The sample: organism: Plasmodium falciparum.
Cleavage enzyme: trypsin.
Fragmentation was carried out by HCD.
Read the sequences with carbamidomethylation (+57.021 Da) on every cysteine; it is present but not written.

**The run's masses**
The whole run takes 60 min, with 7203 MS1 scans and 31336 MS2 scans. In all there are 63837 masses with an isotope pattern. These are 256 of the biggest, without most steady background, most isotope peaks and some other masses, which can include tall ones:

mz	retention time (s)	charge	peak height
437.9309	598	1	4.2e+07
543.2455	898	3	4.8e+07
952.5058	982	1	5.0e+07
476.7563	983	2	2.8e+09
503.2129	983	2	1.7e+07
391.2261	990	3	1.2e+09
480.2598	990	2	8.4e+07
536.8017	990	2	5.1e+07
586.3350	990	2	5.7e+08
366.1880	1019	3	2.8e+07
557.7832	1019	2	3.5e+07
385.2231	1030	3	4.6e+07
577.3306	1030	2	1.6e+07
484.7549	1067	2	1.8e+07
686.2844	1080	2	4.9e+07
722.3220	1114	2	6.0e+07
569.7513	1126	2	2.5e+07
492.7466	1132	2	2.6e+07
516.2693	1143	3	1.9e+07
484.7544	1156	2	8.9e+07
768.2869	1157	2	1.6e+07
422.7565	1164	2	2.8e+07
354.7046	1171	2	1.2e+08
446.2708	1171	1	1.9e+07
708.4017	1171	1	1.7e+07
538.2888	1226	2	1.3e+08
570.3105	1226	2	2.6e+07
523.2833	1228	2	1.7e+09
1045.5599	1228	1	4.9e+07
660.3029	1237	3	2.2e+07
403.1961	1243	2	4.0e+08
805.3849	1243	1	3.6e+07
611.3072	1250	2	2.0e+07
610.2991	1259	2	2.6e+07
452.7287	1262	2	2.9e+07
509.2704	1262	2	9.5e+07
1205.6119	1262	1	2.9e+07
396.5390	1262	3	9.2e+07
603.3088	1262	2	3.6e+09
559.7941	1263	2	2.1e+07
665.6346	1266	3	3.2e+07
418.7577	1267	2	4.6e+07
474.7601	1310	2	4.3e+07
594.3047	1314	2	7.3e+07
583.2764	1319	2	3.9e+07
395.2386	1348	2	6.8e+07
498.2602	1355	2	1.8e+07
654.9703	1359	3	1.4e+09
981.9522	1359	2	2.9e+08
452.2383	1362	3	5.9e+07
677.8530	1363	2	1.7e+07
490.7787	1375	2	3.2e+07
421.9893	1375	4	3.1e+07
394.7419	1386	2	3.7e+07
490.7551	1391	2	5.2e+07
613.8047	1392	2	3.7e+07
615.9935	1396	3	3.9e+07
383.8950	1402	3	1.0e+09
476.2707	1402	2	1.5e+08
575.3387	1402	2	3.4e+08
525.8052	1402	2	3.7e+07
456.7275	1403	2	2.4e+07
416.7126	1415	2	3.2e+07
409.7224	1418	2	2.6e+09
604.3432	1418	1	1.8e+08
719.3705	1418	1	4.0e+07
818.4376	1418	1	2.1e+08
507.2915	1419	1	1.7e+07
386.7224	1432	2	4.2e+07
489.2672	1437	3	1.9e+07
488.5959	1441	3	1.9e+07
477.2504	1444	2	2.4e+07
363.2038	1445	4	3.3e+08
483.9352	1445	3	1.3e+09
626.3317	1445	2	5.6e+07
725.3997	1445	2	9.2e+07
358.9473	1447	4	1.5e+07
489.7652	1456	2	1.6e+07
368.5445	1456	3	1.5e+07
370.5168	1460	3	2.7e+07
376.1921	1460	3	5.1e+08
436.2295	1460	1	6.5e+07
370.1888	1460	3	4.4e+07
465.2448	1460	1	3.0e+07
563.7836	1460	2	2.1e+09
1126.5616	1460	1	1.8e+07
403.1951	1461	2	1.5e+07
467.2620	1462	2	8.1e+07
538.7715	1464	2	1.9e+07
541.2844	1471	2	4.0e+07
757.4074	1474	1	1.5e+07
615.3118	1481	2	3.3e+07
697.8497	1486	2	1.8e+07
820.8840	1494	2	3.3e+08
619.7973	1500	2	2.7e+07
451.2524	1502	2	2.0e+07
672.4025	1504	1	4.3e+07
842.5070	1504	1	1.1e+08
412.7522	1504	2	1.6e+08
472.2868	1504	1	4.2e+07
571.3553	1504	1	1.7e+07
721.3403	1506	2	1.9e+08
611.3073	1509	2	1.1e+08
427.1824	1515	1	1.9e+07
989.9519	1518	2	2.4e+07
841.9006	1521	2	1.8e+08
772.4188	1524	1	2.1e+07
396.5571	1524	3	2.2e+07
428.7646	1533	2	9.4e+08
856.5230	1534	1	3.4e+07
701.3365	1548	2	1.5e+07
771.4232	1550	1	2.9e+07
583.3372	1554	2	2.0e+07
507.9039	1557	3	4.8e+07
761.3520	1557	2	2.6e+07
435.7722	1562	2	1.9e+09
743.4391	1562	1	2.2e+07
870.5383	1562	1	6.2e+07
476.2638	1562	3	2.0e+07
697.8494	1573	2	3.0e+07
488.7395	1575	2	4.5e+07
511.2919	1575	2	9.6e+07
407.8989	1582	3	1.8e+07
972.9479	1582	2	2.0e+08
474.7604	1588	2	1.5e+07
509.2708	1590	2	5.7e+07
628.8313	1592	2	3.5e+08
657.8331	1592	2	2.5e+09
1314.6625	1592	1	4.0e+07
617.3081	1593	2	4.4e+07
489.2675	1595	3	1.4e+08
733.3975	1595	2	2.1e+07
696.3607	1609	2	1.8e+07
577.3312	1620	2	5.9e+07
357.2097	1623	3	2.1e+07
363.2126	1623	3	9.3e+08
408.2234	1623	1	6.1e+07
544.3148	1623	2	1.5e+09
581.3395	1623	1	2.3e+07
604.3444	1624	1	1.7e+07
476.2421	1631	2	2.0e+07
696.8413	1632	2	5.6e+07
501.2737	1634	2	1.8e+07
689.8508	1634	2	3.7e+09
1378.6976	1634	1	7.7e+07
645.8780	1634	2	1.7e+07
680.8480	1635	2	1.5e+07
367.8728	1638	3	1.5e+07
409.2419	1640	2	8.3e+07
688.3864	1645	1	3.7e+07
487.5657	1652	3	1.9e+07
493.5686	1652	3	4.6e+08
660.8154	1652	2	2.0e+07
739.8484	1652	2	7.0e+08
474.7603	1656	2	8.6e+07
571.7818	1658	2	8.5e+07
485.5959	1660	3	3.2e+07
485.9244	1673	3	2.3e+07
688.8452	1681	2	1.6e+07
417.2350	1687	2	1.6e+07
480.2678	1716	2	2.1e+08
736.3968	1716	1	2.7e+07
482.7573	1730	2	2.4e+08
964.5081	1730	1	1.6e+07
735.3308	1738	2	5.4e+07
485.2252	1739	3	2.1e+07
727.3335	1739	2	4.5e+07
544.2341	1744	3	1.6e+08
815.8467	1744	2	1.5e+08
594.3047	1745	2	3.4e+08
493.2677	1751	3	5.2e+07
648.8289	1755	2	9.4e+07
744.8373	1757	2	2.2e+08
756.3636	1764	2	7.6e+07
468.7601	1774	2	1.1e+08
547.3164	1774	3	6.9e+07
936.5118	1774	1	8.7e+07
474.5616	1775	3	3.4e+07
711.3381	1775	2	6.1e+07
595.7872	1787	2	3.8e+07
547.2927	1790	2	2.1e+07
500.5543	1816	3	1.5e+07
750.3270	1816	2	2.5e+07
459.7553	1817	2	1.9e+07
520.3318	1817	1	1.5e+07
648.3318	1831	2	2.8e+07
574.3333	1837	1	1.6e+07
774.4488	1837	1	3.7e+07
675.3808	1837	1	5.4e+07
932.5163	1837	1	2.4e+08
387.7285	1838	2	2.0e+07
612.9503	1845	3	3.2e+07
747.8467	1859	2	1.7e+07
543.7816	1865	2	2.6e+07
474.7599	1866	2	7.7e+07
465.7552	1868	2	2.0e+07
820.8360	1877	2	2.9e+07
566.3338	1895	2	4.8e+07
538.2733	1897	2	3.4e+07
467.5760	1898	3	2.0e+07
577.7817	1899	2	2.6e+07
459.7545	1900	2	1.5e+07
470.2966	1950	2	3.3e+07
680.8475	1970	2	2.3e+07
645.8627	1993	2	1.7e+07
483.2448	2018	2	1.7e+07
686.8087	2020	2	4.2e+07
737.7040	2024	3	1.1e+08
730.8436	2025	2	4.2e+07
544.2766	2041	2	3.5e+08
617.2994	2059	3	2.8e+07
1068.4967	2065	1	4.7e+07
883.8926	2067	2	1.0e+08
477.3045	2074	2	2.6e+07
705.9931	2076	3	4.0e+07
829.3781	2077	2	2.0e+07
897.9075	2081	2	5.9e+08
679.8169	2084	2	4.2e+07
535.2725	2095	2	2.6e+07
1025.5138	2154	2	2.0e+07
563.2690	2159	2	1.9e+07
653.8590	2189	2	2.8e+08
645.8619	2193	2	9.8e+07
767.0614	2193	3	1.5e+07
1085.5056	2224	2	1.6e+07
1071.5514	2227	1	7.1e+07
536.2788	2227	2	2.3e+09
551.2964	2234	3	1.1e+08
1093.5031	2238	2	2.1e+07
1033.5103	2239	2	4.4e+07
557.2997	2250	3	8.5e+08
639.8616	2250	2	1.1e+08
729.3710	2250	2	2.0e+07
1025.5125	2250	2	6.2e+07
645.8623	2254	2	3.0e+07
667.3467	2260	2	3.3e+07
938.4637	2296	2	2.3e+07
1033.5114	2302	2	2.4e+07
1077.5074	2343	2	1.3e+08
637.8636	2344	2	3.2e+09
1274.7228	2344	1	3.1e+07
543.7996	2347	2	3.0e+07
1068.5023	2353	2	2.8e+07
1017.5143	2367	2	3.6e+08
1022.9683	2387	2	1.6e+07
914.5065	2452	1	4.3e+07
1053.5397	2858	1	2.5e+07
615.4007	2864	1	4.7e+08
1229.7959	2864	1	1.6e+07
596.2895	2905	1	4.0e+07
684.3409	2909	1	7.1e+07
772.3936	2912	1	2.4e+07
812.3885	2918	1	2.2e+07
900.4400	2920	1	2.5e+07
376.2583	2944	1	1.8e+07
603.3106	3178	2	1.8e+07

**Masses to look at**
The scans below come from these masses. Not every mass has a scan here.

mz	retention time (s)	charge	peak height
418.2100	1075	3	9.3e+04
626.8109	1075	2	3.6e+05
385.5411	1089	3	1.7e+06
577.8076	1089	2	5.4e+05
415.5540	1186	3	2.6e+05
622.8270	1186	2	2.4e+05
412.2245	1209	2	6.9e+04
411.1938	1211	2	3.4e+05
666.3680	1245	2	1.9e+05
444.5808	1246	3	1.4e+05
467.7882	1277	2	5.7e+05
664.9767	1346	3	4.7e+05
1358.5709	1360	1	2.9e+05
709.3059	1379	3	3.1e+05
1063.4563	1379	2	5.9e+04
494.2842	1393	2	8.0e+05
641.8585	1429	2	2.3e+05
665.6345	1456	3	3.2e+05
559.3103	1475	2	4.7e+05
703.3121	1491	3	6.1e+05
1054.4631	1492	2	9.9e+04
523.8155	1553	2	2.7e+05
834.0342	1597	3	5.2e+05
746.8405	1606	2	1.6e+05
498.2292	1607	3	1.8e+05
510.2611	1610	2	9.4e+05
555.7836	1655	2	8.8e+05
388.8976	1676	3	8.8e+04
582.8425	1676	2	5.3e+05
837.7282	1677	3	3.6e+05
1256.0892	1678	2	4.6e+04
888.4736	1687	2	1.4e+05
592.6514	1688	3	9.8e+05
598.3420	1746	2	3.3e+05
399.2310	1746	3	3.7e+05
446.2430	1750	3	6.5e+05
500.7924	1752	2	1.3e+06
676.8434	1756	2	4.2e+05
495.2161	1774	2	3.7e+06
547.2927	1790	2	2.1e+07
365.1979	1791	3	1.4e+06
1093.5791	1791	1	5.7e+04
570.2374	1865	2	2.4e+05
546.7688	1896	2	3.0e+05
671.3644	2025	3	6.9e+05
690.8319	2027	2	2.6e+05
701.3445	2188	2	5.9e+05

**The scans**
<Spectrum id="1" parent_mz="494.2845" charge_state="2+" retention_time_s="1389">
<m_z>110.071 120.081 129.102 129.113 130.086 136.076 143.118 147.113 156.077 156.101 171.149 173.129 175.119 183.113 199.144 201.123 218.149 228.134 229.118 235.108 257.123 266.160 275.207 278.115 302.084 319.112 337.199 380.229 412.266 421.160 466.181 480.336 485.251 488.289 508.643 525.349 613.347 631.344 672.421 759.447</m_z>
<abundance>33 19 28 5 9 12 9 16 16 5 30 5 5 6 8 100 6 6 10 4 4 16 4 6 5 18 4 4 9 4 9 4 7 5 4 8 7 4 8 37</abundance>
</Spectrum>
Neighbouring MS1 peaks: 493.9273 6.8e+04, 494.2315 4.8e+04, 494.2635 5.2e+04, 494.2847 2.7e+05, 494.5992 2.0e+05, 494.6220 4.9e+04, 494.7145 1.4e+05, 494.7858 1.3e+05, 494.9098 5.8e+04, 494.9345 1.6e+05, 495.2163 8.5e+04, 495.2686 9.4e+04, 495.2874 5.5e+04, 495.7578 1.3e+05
Interpreted peaks:
147.11 → y1
275.21 → y2
412.27 → y3
525.35 → y4
672.42 → y5
759.45 → y6
380.23 → y6++
229.12 → b2
129.10 → y1-H2O
130.09 → y1-NH3
201.12 → a2
235.11 → internal-SF
266.16 → internal-HK
485.25 → internal-SFLH
110.07 → immonium H
120.08 → immonium F
Top candidate: DISFLHKK (99%)

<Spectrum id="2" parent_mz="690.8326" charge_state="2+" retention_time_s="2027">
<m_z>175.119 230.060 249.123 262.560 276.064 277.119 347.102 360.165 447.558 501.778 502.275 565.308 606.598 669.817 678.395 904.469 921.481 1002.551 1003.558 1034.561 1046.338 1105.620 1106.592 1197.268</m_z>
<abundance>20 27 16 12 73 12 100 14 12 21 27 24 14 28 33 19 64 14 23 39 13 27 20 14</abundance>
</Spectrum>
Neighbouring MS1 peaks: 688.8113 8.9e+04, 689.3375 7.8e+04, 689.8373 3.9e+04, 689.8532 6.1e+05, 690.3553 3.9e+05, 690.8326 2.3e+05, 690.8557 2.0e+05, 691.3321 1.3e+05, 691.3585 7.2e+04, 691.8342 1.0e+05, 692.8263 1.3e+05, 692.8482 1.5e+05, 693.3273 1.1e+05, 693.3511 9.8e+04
Interpreted peaks:
175.12 → y1
565.31 → y4
678.40 → y5
921.48 → y7
1034.56 → y8
276.06 → b2
347.10 → b3
Top candidate: CDALNELNLYR (99%)

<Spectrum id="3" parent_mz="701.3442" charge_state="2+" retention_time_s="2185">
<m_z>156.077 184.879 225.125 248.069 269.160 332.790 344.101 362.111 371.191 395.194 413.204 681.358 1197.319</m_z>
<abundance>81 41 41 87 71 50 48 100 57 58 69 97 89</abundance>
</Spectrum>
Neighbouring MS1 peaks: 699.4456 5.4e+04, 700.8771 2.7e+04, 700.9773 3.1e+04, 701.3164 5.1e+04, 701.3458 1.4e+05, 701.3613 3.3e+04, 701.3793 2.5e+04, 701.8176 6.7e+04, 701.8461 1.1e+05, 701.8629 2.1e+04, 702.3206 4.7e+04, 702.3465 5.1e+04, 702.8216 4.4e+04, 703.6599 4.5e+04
Interpreted peaks:
156.08 → y1
269.16 → y2
681.36 → y6
248.07 → b2
362.11 → b3
344.10 → b3-H2O
413.20 → internal-VPDT
Top candidate: CSNLFVPDTVIH (90%)

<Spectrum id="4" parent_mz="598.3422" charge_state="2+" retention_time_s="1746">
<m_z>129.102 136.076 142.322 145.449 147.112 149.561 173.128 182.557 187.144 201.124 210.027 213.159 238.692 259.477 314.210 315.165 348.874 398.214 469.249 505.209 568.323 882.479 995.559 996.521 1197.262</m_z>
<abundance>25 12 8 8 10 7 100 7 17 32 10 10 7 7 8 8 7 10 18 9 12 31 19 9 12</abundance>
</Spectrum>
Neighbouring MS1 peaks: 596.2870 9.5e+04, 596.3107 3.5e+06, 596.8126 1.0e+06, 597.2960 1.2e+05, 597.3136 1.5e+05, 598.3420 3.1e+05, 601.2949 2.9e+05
Interpreted peaks:
147.11 → y1
398.21 → y3
469.25 → y4
568.32 → y5
882.48 → y8
995.56 → y9
201.12 → b2
314.21 → b3
129.10 → y1-H2O
173.13 → a2
213.16 → internal-IV
315.17 → internal-ISN
Top candidate: SIISNIVAHNK (99%)

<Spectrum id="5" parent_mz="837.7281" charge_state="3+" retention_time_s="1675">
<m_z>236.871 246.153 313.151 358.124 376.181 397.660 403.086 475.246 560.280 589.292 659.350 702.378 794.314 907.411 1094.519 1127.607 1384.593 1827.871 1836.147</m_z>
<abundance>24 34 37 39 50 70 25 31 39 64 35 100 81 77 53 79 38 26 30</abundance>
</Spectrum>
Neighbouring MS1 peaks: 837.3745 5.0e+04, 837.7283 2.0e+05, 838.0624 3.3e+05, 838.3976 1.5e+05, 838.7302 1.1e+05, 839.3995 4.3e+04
Interpreted peaks:
376.18 → y3
475.25 → y4
589.29 → y5
702.38 → y6
1127.61 → y10
794.31 → b7
397.66 → b7++
907.41 → b8
1384.59 → b13
313.15 → internal-PTN
Top candidate: NAHNNNEISSSTDPTNIINVNDK (90%)

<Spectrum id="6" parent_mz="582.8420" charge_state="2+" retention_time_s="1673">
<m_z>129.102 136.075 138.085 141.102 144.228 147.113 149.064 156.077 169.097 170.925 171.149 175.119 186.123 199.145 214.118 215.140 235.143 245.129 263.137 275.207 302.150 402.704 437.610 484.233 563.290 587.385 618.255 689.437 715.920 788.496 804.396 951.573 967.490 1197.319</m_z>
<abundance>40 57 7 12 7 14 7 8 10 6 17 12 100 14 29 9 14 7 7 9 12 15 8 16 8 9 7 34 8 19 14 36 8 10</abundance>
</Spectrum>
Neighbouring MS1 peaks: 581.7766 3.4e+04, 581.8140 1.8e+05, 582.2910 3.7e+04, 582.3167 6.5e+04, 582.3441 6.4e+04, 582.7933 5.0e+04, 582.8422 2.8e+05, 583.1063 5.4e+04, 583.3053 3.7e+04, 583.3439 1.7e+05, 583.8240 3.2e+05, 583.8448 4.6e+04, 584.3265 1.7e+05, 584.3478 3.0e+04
Interpreted peaks:
147.11 → y1
275.21 → y2
689.44 → y6
788.50 → y7
951.57 → y8
214.12 → b2
129.10 → y1-H2O
186.12 → a2
235.14 → internal-VY-CO
245.13 → internal-PF
263.14 → internal-VY
302.15 → internal-GPF
136.08 → immonium Y
Top candidate: NVYVGPFIKK (99%)

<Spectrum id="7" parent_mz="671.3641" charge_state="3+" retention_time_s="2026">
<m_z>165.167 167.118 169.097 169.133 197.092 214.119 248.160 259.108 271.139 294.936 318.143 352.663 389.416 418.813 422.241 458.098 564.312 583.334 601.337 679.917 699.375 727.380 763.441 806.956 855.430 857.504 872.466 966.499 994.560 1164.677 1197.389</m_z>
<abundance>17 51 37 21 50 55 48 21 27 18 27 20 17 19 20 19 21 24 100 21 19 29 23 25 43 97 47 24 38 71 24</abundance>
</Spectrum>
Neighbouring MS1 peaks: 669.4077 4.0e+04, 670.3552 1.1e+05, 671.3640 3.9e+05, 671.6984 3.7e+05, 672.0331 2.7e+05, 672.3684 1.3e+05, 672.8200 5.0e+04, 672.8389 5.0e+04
Interpreted peaks:
248.16 → y2
857.50 → y8
994.56 → y9
1164.68 → y11
763.44 → y14++
806.96 → y15++
214.12 → b2
271.14 → b3
197.09 → b2-NH3
Top candidate: VNGESTFIGIHPSNVVLTK (60%); or VNGESTFIGIHPSNVVITK (30%)
These differ only by I and L, which have the same mass.

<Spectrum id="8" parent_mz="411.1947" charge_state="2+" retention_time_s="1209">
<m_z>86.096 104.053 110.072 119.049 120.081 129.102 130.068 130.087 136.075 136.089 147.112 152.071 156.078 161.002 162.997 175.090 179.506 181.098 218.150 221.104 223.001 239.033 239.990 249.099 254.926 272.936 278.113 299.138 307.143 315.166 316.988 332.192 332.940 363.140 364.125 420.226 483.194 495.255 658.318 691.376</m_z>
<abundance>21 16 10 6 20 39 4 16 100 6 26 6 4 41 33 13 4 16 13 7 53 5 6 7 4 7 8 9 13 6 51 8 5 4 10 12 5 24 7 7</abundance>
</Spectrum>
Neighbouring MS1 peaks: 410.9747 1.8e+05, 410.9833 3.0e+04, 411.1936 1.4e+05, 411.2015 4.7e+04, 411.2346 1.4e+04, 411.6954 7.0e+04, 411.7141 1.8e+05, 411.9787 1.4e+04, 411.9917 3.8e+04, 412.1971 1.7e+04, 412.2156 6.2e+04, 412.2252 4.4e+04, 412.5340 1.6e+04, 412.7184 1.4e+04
Interpreted peaks: -
Top candidate: unassigned

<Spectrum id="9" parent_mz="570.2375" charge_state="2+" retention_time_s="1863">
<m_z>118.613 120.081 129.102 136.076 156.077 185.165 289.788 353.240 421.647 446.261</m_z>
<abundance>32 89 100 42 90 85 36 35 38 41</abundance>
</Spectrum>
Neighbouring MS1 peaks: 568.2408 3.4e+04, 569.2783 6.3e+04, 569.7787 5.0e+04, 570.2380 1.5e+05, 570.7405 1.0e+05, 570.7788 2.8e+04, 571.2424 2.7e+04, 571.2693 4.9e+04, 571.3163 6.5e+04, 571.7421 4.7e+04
Interpreted peaks:
129.10 → y1-H2O
Top candidate: KDDDMDICK (50%)

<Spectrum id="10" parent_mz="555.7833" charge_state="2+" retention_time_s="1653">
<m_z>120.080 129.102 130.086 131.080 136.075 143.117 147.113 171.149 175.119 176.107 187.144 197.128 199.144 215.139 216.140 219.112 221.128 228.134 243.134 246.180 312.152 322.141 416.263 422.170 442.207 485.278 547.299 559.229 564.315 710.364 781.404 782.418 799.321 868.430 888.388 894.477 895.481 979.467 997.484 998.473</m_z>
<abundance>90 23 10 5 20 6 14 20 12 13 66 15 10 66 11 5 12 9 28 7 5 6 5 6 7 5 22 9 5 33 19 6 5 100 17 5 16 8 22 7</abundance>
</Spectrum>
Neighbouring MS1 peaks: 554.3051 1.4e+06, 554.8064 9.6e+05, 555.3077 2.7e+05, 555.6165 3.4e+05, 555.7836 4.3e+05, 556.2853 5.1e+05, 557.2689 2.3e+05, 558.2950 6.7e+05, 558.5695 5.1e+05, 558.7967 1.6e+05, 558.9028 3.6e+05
Interpreted peaks:
175.12 → y1
416.26 → y3
547.30 → y4
710.36 → y5
781.40 → y6
868.43 → y7
997.48 → y8
243.13 → b2
979.47 → y8-H2O
312.15 → b3-H2O
215.14 → a2
322.14 → internal-SAY
136.08 → immonium Y
216.14 → a2 isotope
Top candidate: LESAYMQLR (99%)

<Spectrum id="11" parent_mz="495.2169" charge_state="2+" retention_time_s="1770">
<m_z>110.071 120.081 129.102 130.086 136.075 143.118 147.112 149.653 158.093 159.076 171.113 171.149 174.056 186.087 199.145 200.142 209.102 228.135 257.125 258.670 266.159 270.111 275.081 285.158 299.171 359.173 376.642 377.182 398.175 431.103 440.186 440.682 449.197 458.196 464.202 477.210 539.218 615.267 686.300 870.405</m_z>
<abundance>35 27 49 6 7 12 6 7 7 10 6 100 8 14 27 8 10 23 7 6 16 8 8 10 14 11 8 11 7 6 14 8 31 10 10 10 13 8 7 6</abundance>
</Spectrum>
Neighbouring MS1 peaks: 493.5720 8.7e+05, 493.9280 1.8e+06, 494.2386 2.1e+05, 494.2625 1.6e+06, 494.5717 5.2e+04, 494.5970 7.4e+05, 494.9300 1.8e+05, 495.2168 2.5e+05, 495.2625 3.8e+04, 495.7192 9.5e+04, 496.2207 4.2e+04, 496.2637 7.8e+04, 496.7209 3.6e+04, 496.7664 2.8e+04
Interpreted peaks: -
Top candidate: unidentified

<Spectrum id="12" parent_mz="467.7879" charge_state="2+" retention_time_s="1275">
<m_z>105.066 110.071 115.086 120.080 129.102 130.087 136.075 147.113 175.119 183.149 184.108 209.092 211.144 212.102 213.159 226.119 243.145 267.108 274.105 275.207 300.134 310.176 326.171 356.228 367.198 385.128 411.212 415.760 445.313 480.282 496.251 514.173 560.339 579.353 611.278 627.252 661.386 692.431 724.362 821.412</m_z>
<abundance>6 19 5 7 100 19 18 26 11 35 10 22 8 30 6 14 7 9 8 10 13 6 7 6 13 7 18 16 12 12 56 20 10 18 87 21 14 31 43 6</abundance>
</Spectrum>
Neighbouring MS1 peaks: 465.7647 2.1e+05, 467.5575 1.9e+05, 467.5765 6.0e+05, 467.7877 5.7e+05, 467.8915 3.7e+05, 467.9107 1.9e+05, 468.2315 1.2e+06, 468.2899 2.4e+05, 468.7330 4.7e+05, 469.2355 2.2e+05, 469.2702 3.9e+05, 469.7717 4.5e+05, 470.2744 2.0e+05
Interpreted peaks:
147.11 → y1
310.18 → y2
367.20 → y3
480.28 → y4
579.35 → y5
692.43 → y6
243.15 → b2
356.23 → b3
129.10 → y1-H2O
130.09 → y1-NH3
226.12 → b2-NH3
136.08 → immonium Y
Top candidate: NKIVLGYK (98%)
Probable second peptide in the scan: SCHELITDGLKK [z=3] - y2 275.21, b3 385.13, y4 445.31, b4 514.17, y5 560.34, b5 627.25, y6 661.39

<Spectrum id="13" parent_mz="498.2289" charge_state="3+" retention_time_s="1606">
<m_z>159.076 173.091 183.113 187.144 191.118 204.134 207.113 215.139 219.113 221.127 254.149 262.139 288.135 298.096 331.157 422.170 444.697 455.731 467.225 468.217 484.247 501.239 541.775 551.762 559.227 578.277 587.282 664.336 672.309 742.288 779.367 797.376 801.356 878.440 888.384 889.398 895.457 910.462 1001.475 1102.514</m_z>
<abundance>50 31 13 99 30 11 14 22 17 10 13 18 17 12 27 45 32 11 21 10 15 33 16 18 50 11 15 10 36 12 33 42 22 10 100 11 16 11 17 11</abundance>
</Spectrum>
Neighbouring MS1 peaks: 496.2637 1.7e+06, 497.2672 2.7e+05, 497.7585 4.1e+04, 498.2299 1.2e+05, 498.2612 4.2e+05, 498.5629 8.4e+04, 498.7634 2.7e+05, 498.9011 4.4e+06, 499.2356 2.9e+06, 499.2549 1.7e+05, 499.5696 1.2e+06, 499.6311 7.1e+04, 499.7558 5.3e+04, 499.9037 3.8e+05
Interpreted peaks:
262.14 → y2
422.17 → y3
559.23 → y4
672.31 → y5
801.36 → y6
888.38 → y7
444.70 → y7++
1001.48 → y8
501.24 → y8++
159.08 → b2
288.14 → b3-H2O
587.28 → b6-H2O
191.12 → internal-FA-CO
219.11 → internal-FA
298.10 → internal-HC
467.23 → internal-SELH
Top candidate: GTFADLSELHCDK (99%)

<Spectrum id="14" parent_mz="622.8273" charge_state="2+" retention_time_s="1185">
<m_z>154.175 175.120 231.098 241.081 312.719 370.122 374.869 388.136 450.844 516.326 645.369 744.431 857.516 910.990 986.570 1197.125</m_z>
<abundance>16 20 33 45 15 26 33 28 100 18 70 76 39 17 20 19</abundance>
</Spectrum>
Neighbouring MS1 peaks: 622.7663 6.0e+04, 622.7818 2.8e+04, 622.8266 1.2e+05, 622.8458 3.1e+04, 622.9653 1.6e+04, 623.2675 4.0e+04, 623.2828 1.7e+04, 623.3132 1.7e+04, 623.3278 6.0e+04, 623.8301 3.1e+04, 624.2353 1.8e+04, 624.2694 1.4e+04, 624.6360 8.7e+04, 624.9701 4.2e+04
Interpreted peaks:
175.12 → y1
516.33 → y4
645.37 → y5
744.43 → y6
857.52 → y7
986.57 → y8
388.14 → b3
241.08 → b2-H2O
370.12 → b3-H2O
231.10 → a2
Top candidate: EEELVEVNKR (99%)

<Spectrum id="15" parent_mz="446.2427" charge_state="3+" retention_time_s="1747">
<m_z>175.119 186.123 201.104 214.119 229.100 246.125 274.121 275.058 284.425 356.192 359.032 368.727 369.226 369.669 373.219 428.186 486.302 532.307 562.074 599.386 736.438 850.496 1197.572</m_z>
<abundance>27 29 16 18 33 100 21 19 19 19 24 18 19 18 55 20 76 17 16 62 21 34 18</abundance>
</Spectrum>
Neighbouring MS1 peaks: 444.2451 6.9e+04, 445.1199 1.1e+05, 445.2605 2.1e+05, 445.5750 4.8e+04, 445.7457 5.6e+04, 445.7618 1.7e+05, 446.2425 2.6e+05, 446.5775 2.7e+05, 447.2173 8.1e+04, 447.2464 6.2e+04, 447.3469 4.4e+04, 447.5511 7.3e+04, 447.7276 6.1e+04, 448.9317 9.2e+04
Interpreted peaks:
175.12 → y1
373.22 → y3
486.30 → y4
599.39 → y5
736.44 → y6
368.73 → y6++
850.50 → y7
532.31 → y9++
274.12 → b2
369.67 → b6++
356.19 → y3-NH3
246.13 → a2
186.12 → internal-NV-CO
214.12 → internal-NV
Top candidate: CINVNHILPTR (99%)

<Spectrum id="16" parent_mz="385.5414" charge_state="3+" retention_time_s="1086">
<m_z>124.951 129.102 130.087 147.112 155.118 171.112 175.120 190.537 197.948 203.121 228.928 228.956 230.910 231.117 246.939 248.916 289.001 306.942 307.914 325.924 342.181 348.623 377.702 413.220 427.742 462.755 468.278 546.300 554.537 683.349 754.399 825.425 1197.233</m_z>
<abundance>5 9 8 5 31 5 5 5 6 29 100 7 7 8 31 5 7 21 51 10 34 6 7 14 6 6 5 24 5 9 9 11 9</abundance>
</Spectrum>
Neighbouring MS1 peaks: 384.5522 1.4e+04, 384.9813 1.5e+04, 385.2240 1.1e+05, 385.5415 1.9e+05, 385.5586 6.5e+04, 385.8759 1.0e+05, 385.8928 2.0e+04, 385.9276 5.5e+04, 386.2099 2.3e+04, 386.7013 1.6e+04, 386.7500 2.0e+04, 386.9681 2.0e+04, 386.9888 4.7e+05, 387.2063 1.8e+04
Interpreted peaks:
175.12 → y1
546.30 → y5
683.35 → y6
342.18 → y6++
754.40 → y7
377.70 → y7++
825.43 → y8
413.22 → y8++
462.76 → y9++
231.12 → b2
203.12 → a2
Top candidate: VMVAAHGNSLR (99%)

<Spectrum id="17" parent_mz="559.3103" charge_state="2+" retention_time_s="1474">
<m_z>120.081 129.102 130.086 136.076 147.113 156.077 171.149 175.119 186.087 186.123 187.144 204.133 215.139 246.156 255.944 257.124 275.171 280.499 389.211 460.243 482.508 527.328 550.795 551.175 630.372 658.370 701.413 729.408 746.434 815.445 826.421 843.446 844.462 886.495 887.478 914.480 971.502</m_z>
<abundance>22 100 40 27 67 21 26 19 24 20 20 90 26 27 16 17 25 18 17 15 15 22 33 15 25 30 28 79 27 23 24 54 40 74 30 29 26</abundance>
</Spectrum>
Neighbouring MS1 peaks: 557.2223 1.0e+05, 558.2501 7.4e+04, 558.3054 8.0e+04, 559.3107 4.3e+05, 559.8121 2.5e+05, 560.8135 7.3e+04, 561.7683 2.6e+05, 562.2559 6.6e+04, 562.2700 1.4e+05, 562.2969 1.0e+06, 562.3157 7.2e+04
Interpreted peaks:
147.11 → y1
204.13 → y2
275.17 → y3
389.21 → y4
460.24 → y5
527.33 → b5
658.37 → b6
729.41 → b7
843.45 → b8
914.48 → b9
971.50 → b10
129.10 → y1-H2O
130.09 → y1-NH3
186.12 → y2-H2O
886.50 → y9-H2O
887.48 → y9-NH3
826.42 → b8-NH3
630.37 → a6
701.41 → a7
550.80 → precursor-NH3++
186.09 → internal-AN
257.12 → internal-ANA
Top candidate: RGLLSMANAGK (99%)

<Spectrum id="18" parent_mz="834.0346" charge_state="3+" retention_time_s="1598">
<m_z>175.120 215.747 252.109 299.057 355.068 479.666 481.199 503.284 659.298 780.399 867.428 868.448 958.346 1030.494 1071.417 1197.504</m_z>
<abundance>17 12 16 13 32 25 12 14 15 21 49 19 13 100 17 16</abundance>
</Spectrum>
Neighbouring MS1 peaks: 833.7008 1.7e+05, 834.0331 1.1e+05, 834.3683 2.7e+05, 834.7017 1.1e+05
Interpreted peaks:
175.12 → y1
780.40 → y7
867.43 → y8
1030.49 → y9
252.11 → b2
479.67 → b8++
1071.42 → b9
Top candidate: NHCTGNNCIGNNIYSGGYNTLR with an M+1 precursor (90%)

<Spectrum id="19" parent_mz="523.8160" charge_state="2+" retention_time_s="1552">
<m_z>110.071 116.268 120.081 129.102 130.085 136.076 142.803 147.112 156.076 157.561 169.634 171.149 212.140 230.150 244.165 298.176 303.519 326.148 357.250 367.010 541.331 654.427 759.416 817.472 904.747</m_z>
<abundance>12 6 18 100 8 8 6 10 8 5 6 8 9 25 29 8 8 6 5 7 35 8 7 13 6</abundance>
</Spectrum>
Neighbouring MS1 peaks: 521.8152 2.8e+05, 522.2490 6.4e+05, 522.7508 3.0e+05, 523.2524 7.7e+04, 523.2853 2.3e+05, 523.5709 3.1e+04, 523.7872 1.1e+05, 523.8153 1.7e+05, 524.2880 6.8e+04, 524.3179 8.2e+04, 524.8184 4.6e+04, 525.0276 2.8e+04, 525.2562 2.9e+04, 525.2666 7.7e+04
Interpreted peaks:
147.11 → y1
244.17 → y2
357.25 → y3
541.33 → y5
654.43 → y6
817.47 → y7
230.15 → b2
129.10 → y1-H2O
130.09 → y1-NH3
212.14 → b2-H2O
298.18 → internal-IPS
136.08 → immonium Y
Top candidate: TKYIPSLPK (99%)

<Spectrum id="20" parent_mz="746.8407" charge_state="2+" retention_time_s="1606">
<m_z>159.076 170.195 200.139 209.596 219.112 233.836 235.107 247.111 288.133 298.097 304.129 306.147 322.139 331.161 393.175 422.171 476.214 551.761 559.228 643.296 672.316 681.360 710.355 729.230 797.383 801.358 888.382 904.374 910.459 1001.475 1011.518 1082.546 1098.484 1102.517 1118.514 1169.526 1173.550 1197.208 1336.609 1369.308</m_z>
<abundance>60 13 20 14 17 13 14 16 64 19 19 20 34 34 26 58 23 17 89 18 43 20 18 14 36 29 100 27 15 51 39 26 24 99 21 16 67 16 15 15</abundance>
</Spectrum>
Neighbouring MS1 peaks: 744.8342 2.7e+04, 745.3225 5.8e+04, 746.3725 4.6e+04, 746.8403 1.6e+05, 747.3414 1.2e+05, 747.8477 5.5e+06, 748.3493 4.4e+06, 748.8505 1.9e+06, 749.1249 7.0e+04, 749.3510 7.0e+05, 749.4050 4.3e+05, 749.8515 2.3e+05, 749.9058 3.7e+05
Same neutral mass as scan 13, in a different charge state and at about the same time. Recurring here: that scan's b2, y3, y4, y5, y6, y7 and y8.
Interpreted peaks:
422.17 → y3
559.23 → y4
672.32 → y5
801.36 → y6
888.38 → y7
1001.48 → y8
159.08 → b2
306.15 → b3
1098.48 → y9-H2O
1169.53 → y10-H2O
288.13 → b3-H2O
219.11 → internal-FA
298.10 → internal-HC
Top candidate: GTFADLSELHCDK (99%)

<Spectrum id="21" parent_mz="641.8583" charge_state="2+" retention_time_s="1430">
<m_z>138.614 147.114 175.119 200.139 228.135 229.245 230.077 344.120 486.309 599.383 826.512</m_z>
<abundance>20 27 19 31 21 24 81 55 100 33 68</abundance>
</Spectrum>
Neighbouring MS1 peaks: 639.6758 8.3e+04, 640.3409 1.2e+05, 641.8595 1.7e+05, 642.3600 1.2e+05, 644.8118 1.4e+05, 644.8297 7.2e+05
Interpreted peaks:
147.11 → y1
486.31 → y4
599.38 → y5
826.51 → y7
230.08 → b2
344.12 → b3
200.14 → internal-NI-CO
228.14 → internal-NI
Top candidate: NDNIINIPNKK (99%)

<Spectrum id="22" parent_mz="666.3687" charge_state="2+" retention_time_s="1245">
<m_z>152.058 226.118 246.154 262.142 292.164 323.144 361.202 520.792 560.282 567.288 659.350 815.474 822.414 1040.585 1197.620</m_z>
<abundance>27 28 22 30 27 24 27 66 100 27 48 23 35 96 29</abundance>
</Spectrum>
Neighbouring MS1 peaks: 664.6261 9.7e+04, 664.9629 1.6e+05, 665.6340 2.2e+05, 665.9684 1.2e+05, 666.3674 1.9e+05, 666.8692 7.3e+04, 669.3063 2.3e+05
Interpreted peaks:
262.14 → y2
361.20 → y3
815.47 → y7
1040.59 → y9
520.79 → y9++
292.16 → b2
226.12 → internal-PQ
567.29 → internal-PQNNI
Top candidate: YKPQNNIIVDK (90%)

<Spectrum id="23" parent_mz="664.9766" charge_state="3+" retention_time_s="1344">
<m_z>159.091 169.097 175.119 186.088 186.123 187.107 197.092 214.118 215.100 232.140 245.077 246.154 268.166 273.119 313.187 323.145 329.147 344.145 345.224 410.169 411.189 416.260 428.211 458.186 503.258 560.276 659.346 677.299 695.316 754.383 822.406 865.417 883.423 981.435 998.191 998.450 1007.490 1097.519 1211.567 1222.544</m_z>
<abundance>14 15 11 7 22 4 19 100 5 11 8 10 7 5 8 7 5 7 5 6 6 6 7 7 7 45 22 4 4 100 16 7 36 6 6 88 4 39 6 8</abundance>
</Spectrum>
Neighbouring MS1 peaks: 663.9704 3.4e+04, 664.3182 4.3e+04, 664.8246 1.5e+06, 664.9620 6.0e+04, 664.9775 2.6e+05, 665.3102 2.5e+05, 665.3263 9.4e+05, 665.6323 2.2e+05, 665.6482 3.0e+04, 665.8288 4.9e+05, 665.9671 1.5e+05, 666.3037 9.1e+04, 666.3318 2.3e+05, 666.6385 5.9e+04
Interpreted peaks: -
Top candidate: no confident match

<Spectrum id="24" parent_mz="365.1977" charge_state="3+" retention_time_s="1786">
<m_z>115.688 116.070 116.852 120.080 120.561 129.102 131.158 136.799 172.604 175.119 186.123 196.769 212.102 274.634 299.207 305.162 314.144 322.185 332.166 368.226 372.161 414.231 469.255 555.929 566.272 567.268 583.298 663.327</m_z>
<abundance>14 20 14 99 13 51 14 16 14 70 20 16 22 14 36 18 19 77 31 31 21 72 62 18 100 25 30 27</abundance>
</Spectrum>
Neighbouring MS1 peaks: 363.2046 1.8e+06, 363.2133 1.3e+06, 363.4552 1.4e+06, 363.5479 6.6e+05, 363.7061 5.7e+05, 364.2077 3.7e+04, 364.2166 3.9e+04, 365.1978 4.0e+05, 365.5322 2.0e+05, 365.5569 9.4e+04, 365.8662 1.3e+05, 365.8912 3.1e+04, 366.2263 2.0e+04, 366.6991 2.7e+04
Interpreted peaks:
175.12 → y1
322.19 → y2
469.26 → y3
583.30 → y4
186.12 → b2
299.21 → b3
414.23 → b4
305.16 → y2-NH3
566.27 → y4-NH3
663.33 → y5-NH3
332.17 → y5-NH3++
212.10 → internal-PN
120.08 → immonium F
Top candidate: KGLDPNFFR (99%)

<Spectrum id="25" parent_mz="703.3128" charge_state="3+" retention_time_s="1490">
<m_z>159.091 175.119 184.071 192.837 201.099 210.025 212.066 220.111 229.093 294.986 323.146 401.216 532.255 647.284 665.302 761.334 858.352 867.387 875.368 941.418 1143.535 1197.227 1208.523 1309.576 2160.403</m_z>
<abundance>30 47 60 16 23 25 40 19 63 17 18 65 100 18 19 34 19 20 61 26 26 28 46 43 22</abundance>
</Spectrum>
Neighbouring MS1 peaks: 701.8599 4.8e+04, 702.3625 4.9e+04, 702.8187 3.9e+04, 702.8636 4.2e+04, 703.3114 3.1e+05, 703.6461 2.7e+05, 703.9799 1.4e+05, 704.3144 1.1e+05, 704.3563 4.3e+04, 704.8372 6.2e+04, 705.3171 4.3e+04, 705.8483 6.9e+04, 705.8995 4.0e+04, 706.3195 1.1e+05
Interpreted peaks:
175.12 → y1
401.22 → y3
532.26 → y4
647.28 → y5
761.33 → y6
875.37 → y7
1208.52 → y10
1309.58 → y11
229.09 → b2
858.35 → y7-NH3
212.07 → b2-NH3
665.30 → b12-H2O++
201.10 → a2
323.15 → internal-NAH
Top candidate: NNFTNAHTGYLNNDMPER (99%)

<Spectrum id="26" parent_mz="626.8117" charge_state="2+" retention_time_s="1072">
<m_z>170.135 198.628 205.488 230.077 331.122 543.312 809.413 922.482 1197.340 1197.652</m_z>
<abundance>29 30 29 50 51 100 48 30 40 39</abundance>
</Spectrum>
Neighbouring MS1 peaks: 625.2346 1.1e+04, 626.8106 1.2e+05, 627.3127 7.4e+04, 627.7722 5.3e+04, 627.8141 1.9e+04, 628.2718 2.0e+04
Interpreted peaks:
543.31 → y5
809.41 → y7
922.48 → y8
230.08 → b2
331.12 → b3
Top candidate: DNTIEHPEVAK (90%)

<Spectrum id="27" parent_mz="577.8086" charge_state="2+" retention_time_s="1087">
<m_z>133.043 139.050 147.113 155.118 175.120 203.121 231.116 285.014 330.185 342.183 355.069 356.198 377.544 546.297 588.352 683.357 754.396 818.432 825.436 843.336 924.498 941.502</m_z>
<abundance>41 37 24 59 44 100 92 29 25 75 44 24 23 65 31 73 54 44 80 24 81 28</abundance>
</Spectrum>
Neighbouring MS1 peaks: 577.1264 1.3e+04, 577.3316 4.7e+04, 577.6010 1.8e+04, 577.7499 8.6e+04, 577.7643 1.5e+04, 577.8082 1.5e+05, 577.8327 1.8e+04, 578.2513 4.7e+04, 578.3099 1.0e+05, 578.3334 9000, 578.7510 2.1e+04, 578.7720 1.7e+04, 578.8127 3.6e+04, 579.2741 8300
The same neutral mass as scan 16, in a different charge state and at about the same time. Recurring here: scan 16's b2, y1, y5, y6, y6++, y7 and y8.
Interpreted peaks:
175.12 → y1
546.30 → y5
683.36 → y6
342.18 → y6++
754.40 → y7
825.44 → y8
924.50 → y9
231.12 → b2
330.19 → b3
203.12 → a2
Top candidate: VMVAAHGNSLR (99%)

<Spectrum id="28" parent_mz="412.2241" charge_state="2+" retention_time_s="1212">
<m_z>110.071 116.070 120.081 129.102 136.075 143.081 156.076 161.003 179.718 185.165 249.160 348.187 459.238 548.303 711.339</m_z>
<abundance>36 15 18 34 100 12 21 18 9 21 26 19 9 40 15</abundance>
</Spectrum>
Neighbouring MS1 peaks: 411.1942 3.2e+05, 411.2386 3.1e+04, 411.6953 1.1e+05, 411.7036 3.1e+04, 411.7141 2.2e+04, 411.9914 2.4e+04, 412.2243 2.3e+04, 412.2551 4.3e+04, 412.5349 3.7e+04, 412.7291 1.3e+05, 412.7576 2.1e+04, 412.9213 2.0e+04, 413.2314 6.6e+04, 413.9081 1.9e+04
Interpreted peaks:
156.08 → y1
110.07 → immonium H
Top candidate: KKQDAPH (35%)

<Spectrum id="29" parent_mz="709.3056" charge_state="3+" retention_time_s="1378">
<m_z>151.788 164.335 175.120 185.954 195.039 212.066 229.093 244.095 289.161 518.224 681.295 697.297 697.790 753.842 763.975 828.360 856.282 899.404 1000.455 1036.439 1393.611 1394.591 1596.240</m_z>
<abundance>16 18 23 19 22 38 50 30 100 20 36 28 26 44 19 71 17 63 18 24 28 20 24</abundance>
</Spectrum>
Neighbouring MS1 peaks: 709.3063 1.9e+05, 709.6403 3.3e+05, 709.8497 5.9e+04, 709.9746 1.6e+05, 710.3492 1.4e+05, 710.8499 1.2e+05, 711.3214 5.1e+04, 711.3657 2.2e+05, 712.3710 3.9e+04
Interpreted peaks:
175.12 → y1
289.16 → y2
518.22 → y4
681.30 → y5
828.36 → y6
899.40 → y7
1036.44 → y8
1393.61 → y11
697.30 → y11++
753.84 → y12++
229.09 → b2
212.07 → b2-NH3
244.10 → internal-NE
Top candidate: NNNNYINENHAFYNDNR (99%)

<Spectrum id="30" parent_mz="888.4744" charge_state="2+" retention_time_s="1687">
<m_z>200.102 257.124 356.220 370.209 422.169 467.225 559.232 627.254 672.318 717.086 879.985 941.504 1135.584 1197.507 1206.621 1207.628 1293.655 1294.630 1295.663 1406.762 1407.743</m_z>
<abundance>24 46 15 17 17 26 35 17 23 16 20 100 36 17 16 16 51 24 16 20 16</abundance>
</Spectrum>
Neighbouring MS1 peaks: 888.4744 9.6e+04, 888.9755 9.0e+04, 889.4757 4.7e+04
Interpreted peaks:
941.50 → y8
1135.58 → y10
1206.62 → y11
1293.66 → y12
200.10 → b2
257.12 → b3
370.21 → b4
1207.63 → y11 isotope
Top candidate: AQGLLSAGHPEGEQIIR (90%)

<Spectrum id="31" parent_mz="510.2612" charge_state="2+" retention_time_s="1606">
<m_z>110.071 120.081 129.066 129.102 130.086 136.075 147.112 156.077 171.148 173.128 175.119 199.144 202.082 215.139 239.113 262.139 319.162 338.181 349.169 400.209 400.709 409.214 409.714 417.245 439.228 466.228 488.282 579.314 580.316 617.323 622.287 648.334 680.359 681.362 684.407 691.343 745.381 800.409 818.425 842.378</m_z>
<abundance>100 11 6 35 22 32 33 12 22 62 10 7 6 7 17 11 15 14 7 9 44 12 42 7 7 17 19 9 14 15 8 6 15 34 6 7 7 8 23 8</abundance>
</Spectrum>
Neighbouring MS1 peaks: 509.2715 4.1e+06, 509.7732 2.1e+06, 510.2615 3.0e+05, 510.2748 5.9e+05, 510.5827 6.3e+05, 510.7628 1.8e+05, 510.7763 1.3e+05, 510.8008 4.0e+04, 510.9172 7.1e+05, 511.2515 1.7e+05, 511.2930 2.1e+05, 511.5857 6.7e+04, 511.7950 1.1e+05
Interpreted peaks:
147.11 → y1
262.14 → y2
349.17 → y3
648.33 → y5
202.08 → b2
129.10 → y1-H2O
130.09 → y1-NH3
Top candidate: NSGIIWSDK (90%)
Probable second peptide in the scan: SLHTLFGDK [z=2] - y3 319.16, b3 338.18, b4 439.23, y4 466.23, y5 579.31, y6 680.36

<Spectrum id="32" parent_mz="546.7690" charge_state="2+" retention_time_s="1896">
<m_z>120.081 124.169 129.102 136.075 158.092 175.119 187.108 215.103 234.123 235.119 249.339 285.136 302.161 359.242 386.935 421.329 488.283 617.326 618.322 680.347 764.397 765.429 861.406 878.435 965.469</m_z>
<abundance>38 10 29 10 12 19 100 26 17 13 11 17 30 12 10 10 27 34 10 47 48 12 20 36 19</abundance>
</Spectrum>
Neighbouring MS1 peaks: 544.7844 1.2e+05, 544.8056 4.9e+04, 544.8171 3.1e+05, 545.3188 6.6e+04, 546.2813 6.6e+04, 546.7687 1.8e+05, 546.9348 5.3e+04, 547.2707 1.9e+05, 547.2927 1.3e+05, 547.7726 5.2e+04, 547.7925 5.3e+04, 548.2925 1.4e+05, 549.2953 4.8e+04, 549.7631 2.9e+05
Interpreted peaks:
175.12 → y1
359.24 → y3
488.28 → y4
617.33 → y5
764.40 → y6
878.44 → y7
215.10 → b2
158.09 → y1-NH3
861.41 → y7-NH3
187.11 → a2
120.08 → immonium F
Top candidate: DVNFEELAR (99%)

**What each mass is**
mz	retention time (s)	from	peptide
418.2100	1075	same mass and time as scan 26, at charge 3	DNTIEHPEVAK
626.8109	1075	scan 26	DNTIEHPEVAK
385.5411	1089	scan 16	VMVAAHGNSLR
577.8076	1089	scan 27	VMVAAHGNSLR
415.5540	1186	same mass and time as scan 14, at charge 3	EEELVEVNKR
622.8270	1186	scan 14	EEELVEVNKR
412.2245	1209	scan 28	KKQDAPH (only a guess)
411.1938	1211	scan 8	unlabelled
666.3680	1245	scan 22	YKPQNNIIVDK
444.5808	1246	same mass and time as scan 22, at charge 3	YKPQNNIIVDK
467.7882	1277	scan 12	NKIVLGYK
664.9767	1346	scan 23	unlabelled
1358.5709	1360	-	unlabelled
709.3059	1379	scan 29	NNNNYINENHAFYNDNR
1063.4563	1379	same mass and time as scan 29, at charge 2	NNNNYINENHAFYNDNR
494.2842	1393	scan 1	DISFLHKK
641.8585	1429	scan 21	NDNIINIPNKK
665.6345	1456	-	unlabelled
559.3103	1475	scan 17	RGLLSMANAGK
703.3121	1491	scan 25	NNFTNAHTGYLNNDMPER
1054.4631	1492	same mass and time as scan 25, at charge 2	NNFTNAHTGYLNNDMPER
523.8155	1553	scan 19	TKYIPSLPK
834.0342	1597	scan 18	NHCTGNNCIGNNIYSGGYNTLR with an M+1 precursor
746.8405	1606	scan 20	GTFADLSELHCDK
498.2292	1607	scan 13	GTFADLSELHCDK
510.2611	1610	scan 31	NSGIIWSDK
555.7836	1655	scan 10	LESAYMQLR
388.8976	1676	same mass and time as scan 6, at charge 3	NVYVGPFIKK
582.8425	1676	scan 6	NVYVGPFIKK
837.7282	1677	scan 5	NAHNNNEISSSTDPTNIINVNDK
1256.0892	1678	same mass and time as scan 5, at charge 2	NAHNNNEISSSTDPTNIINVNDK
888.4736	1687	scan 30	AQGLLSAGHPEGEQIIR
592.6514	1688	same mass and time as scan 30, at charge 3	AQGLLSAGHPEGEQIIR
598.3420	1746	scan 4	SIISNIVAHNK
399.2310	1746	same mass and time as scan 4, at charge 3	SIISNIVAHNK
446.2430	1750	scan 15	CINVNHILPTR
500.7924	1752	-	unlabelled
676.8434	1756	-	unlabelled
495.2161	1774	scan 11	unlabelled
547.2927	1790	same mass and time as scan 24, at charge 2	KGLDPNFFR
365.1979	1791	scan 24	KGLDPNFFR
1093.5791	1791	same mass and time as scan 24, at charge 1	KGLDPNFFR
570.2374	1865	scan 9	KDDDMDICK (uncertain)
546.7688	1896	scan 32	DVNFEELAR
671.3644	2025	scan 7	VNGESTFIGIHPSNVVLTK (I or L uncertain)
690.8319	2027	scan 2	CDALNELNLYR
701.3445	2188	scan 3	CSNLFVPDTVIH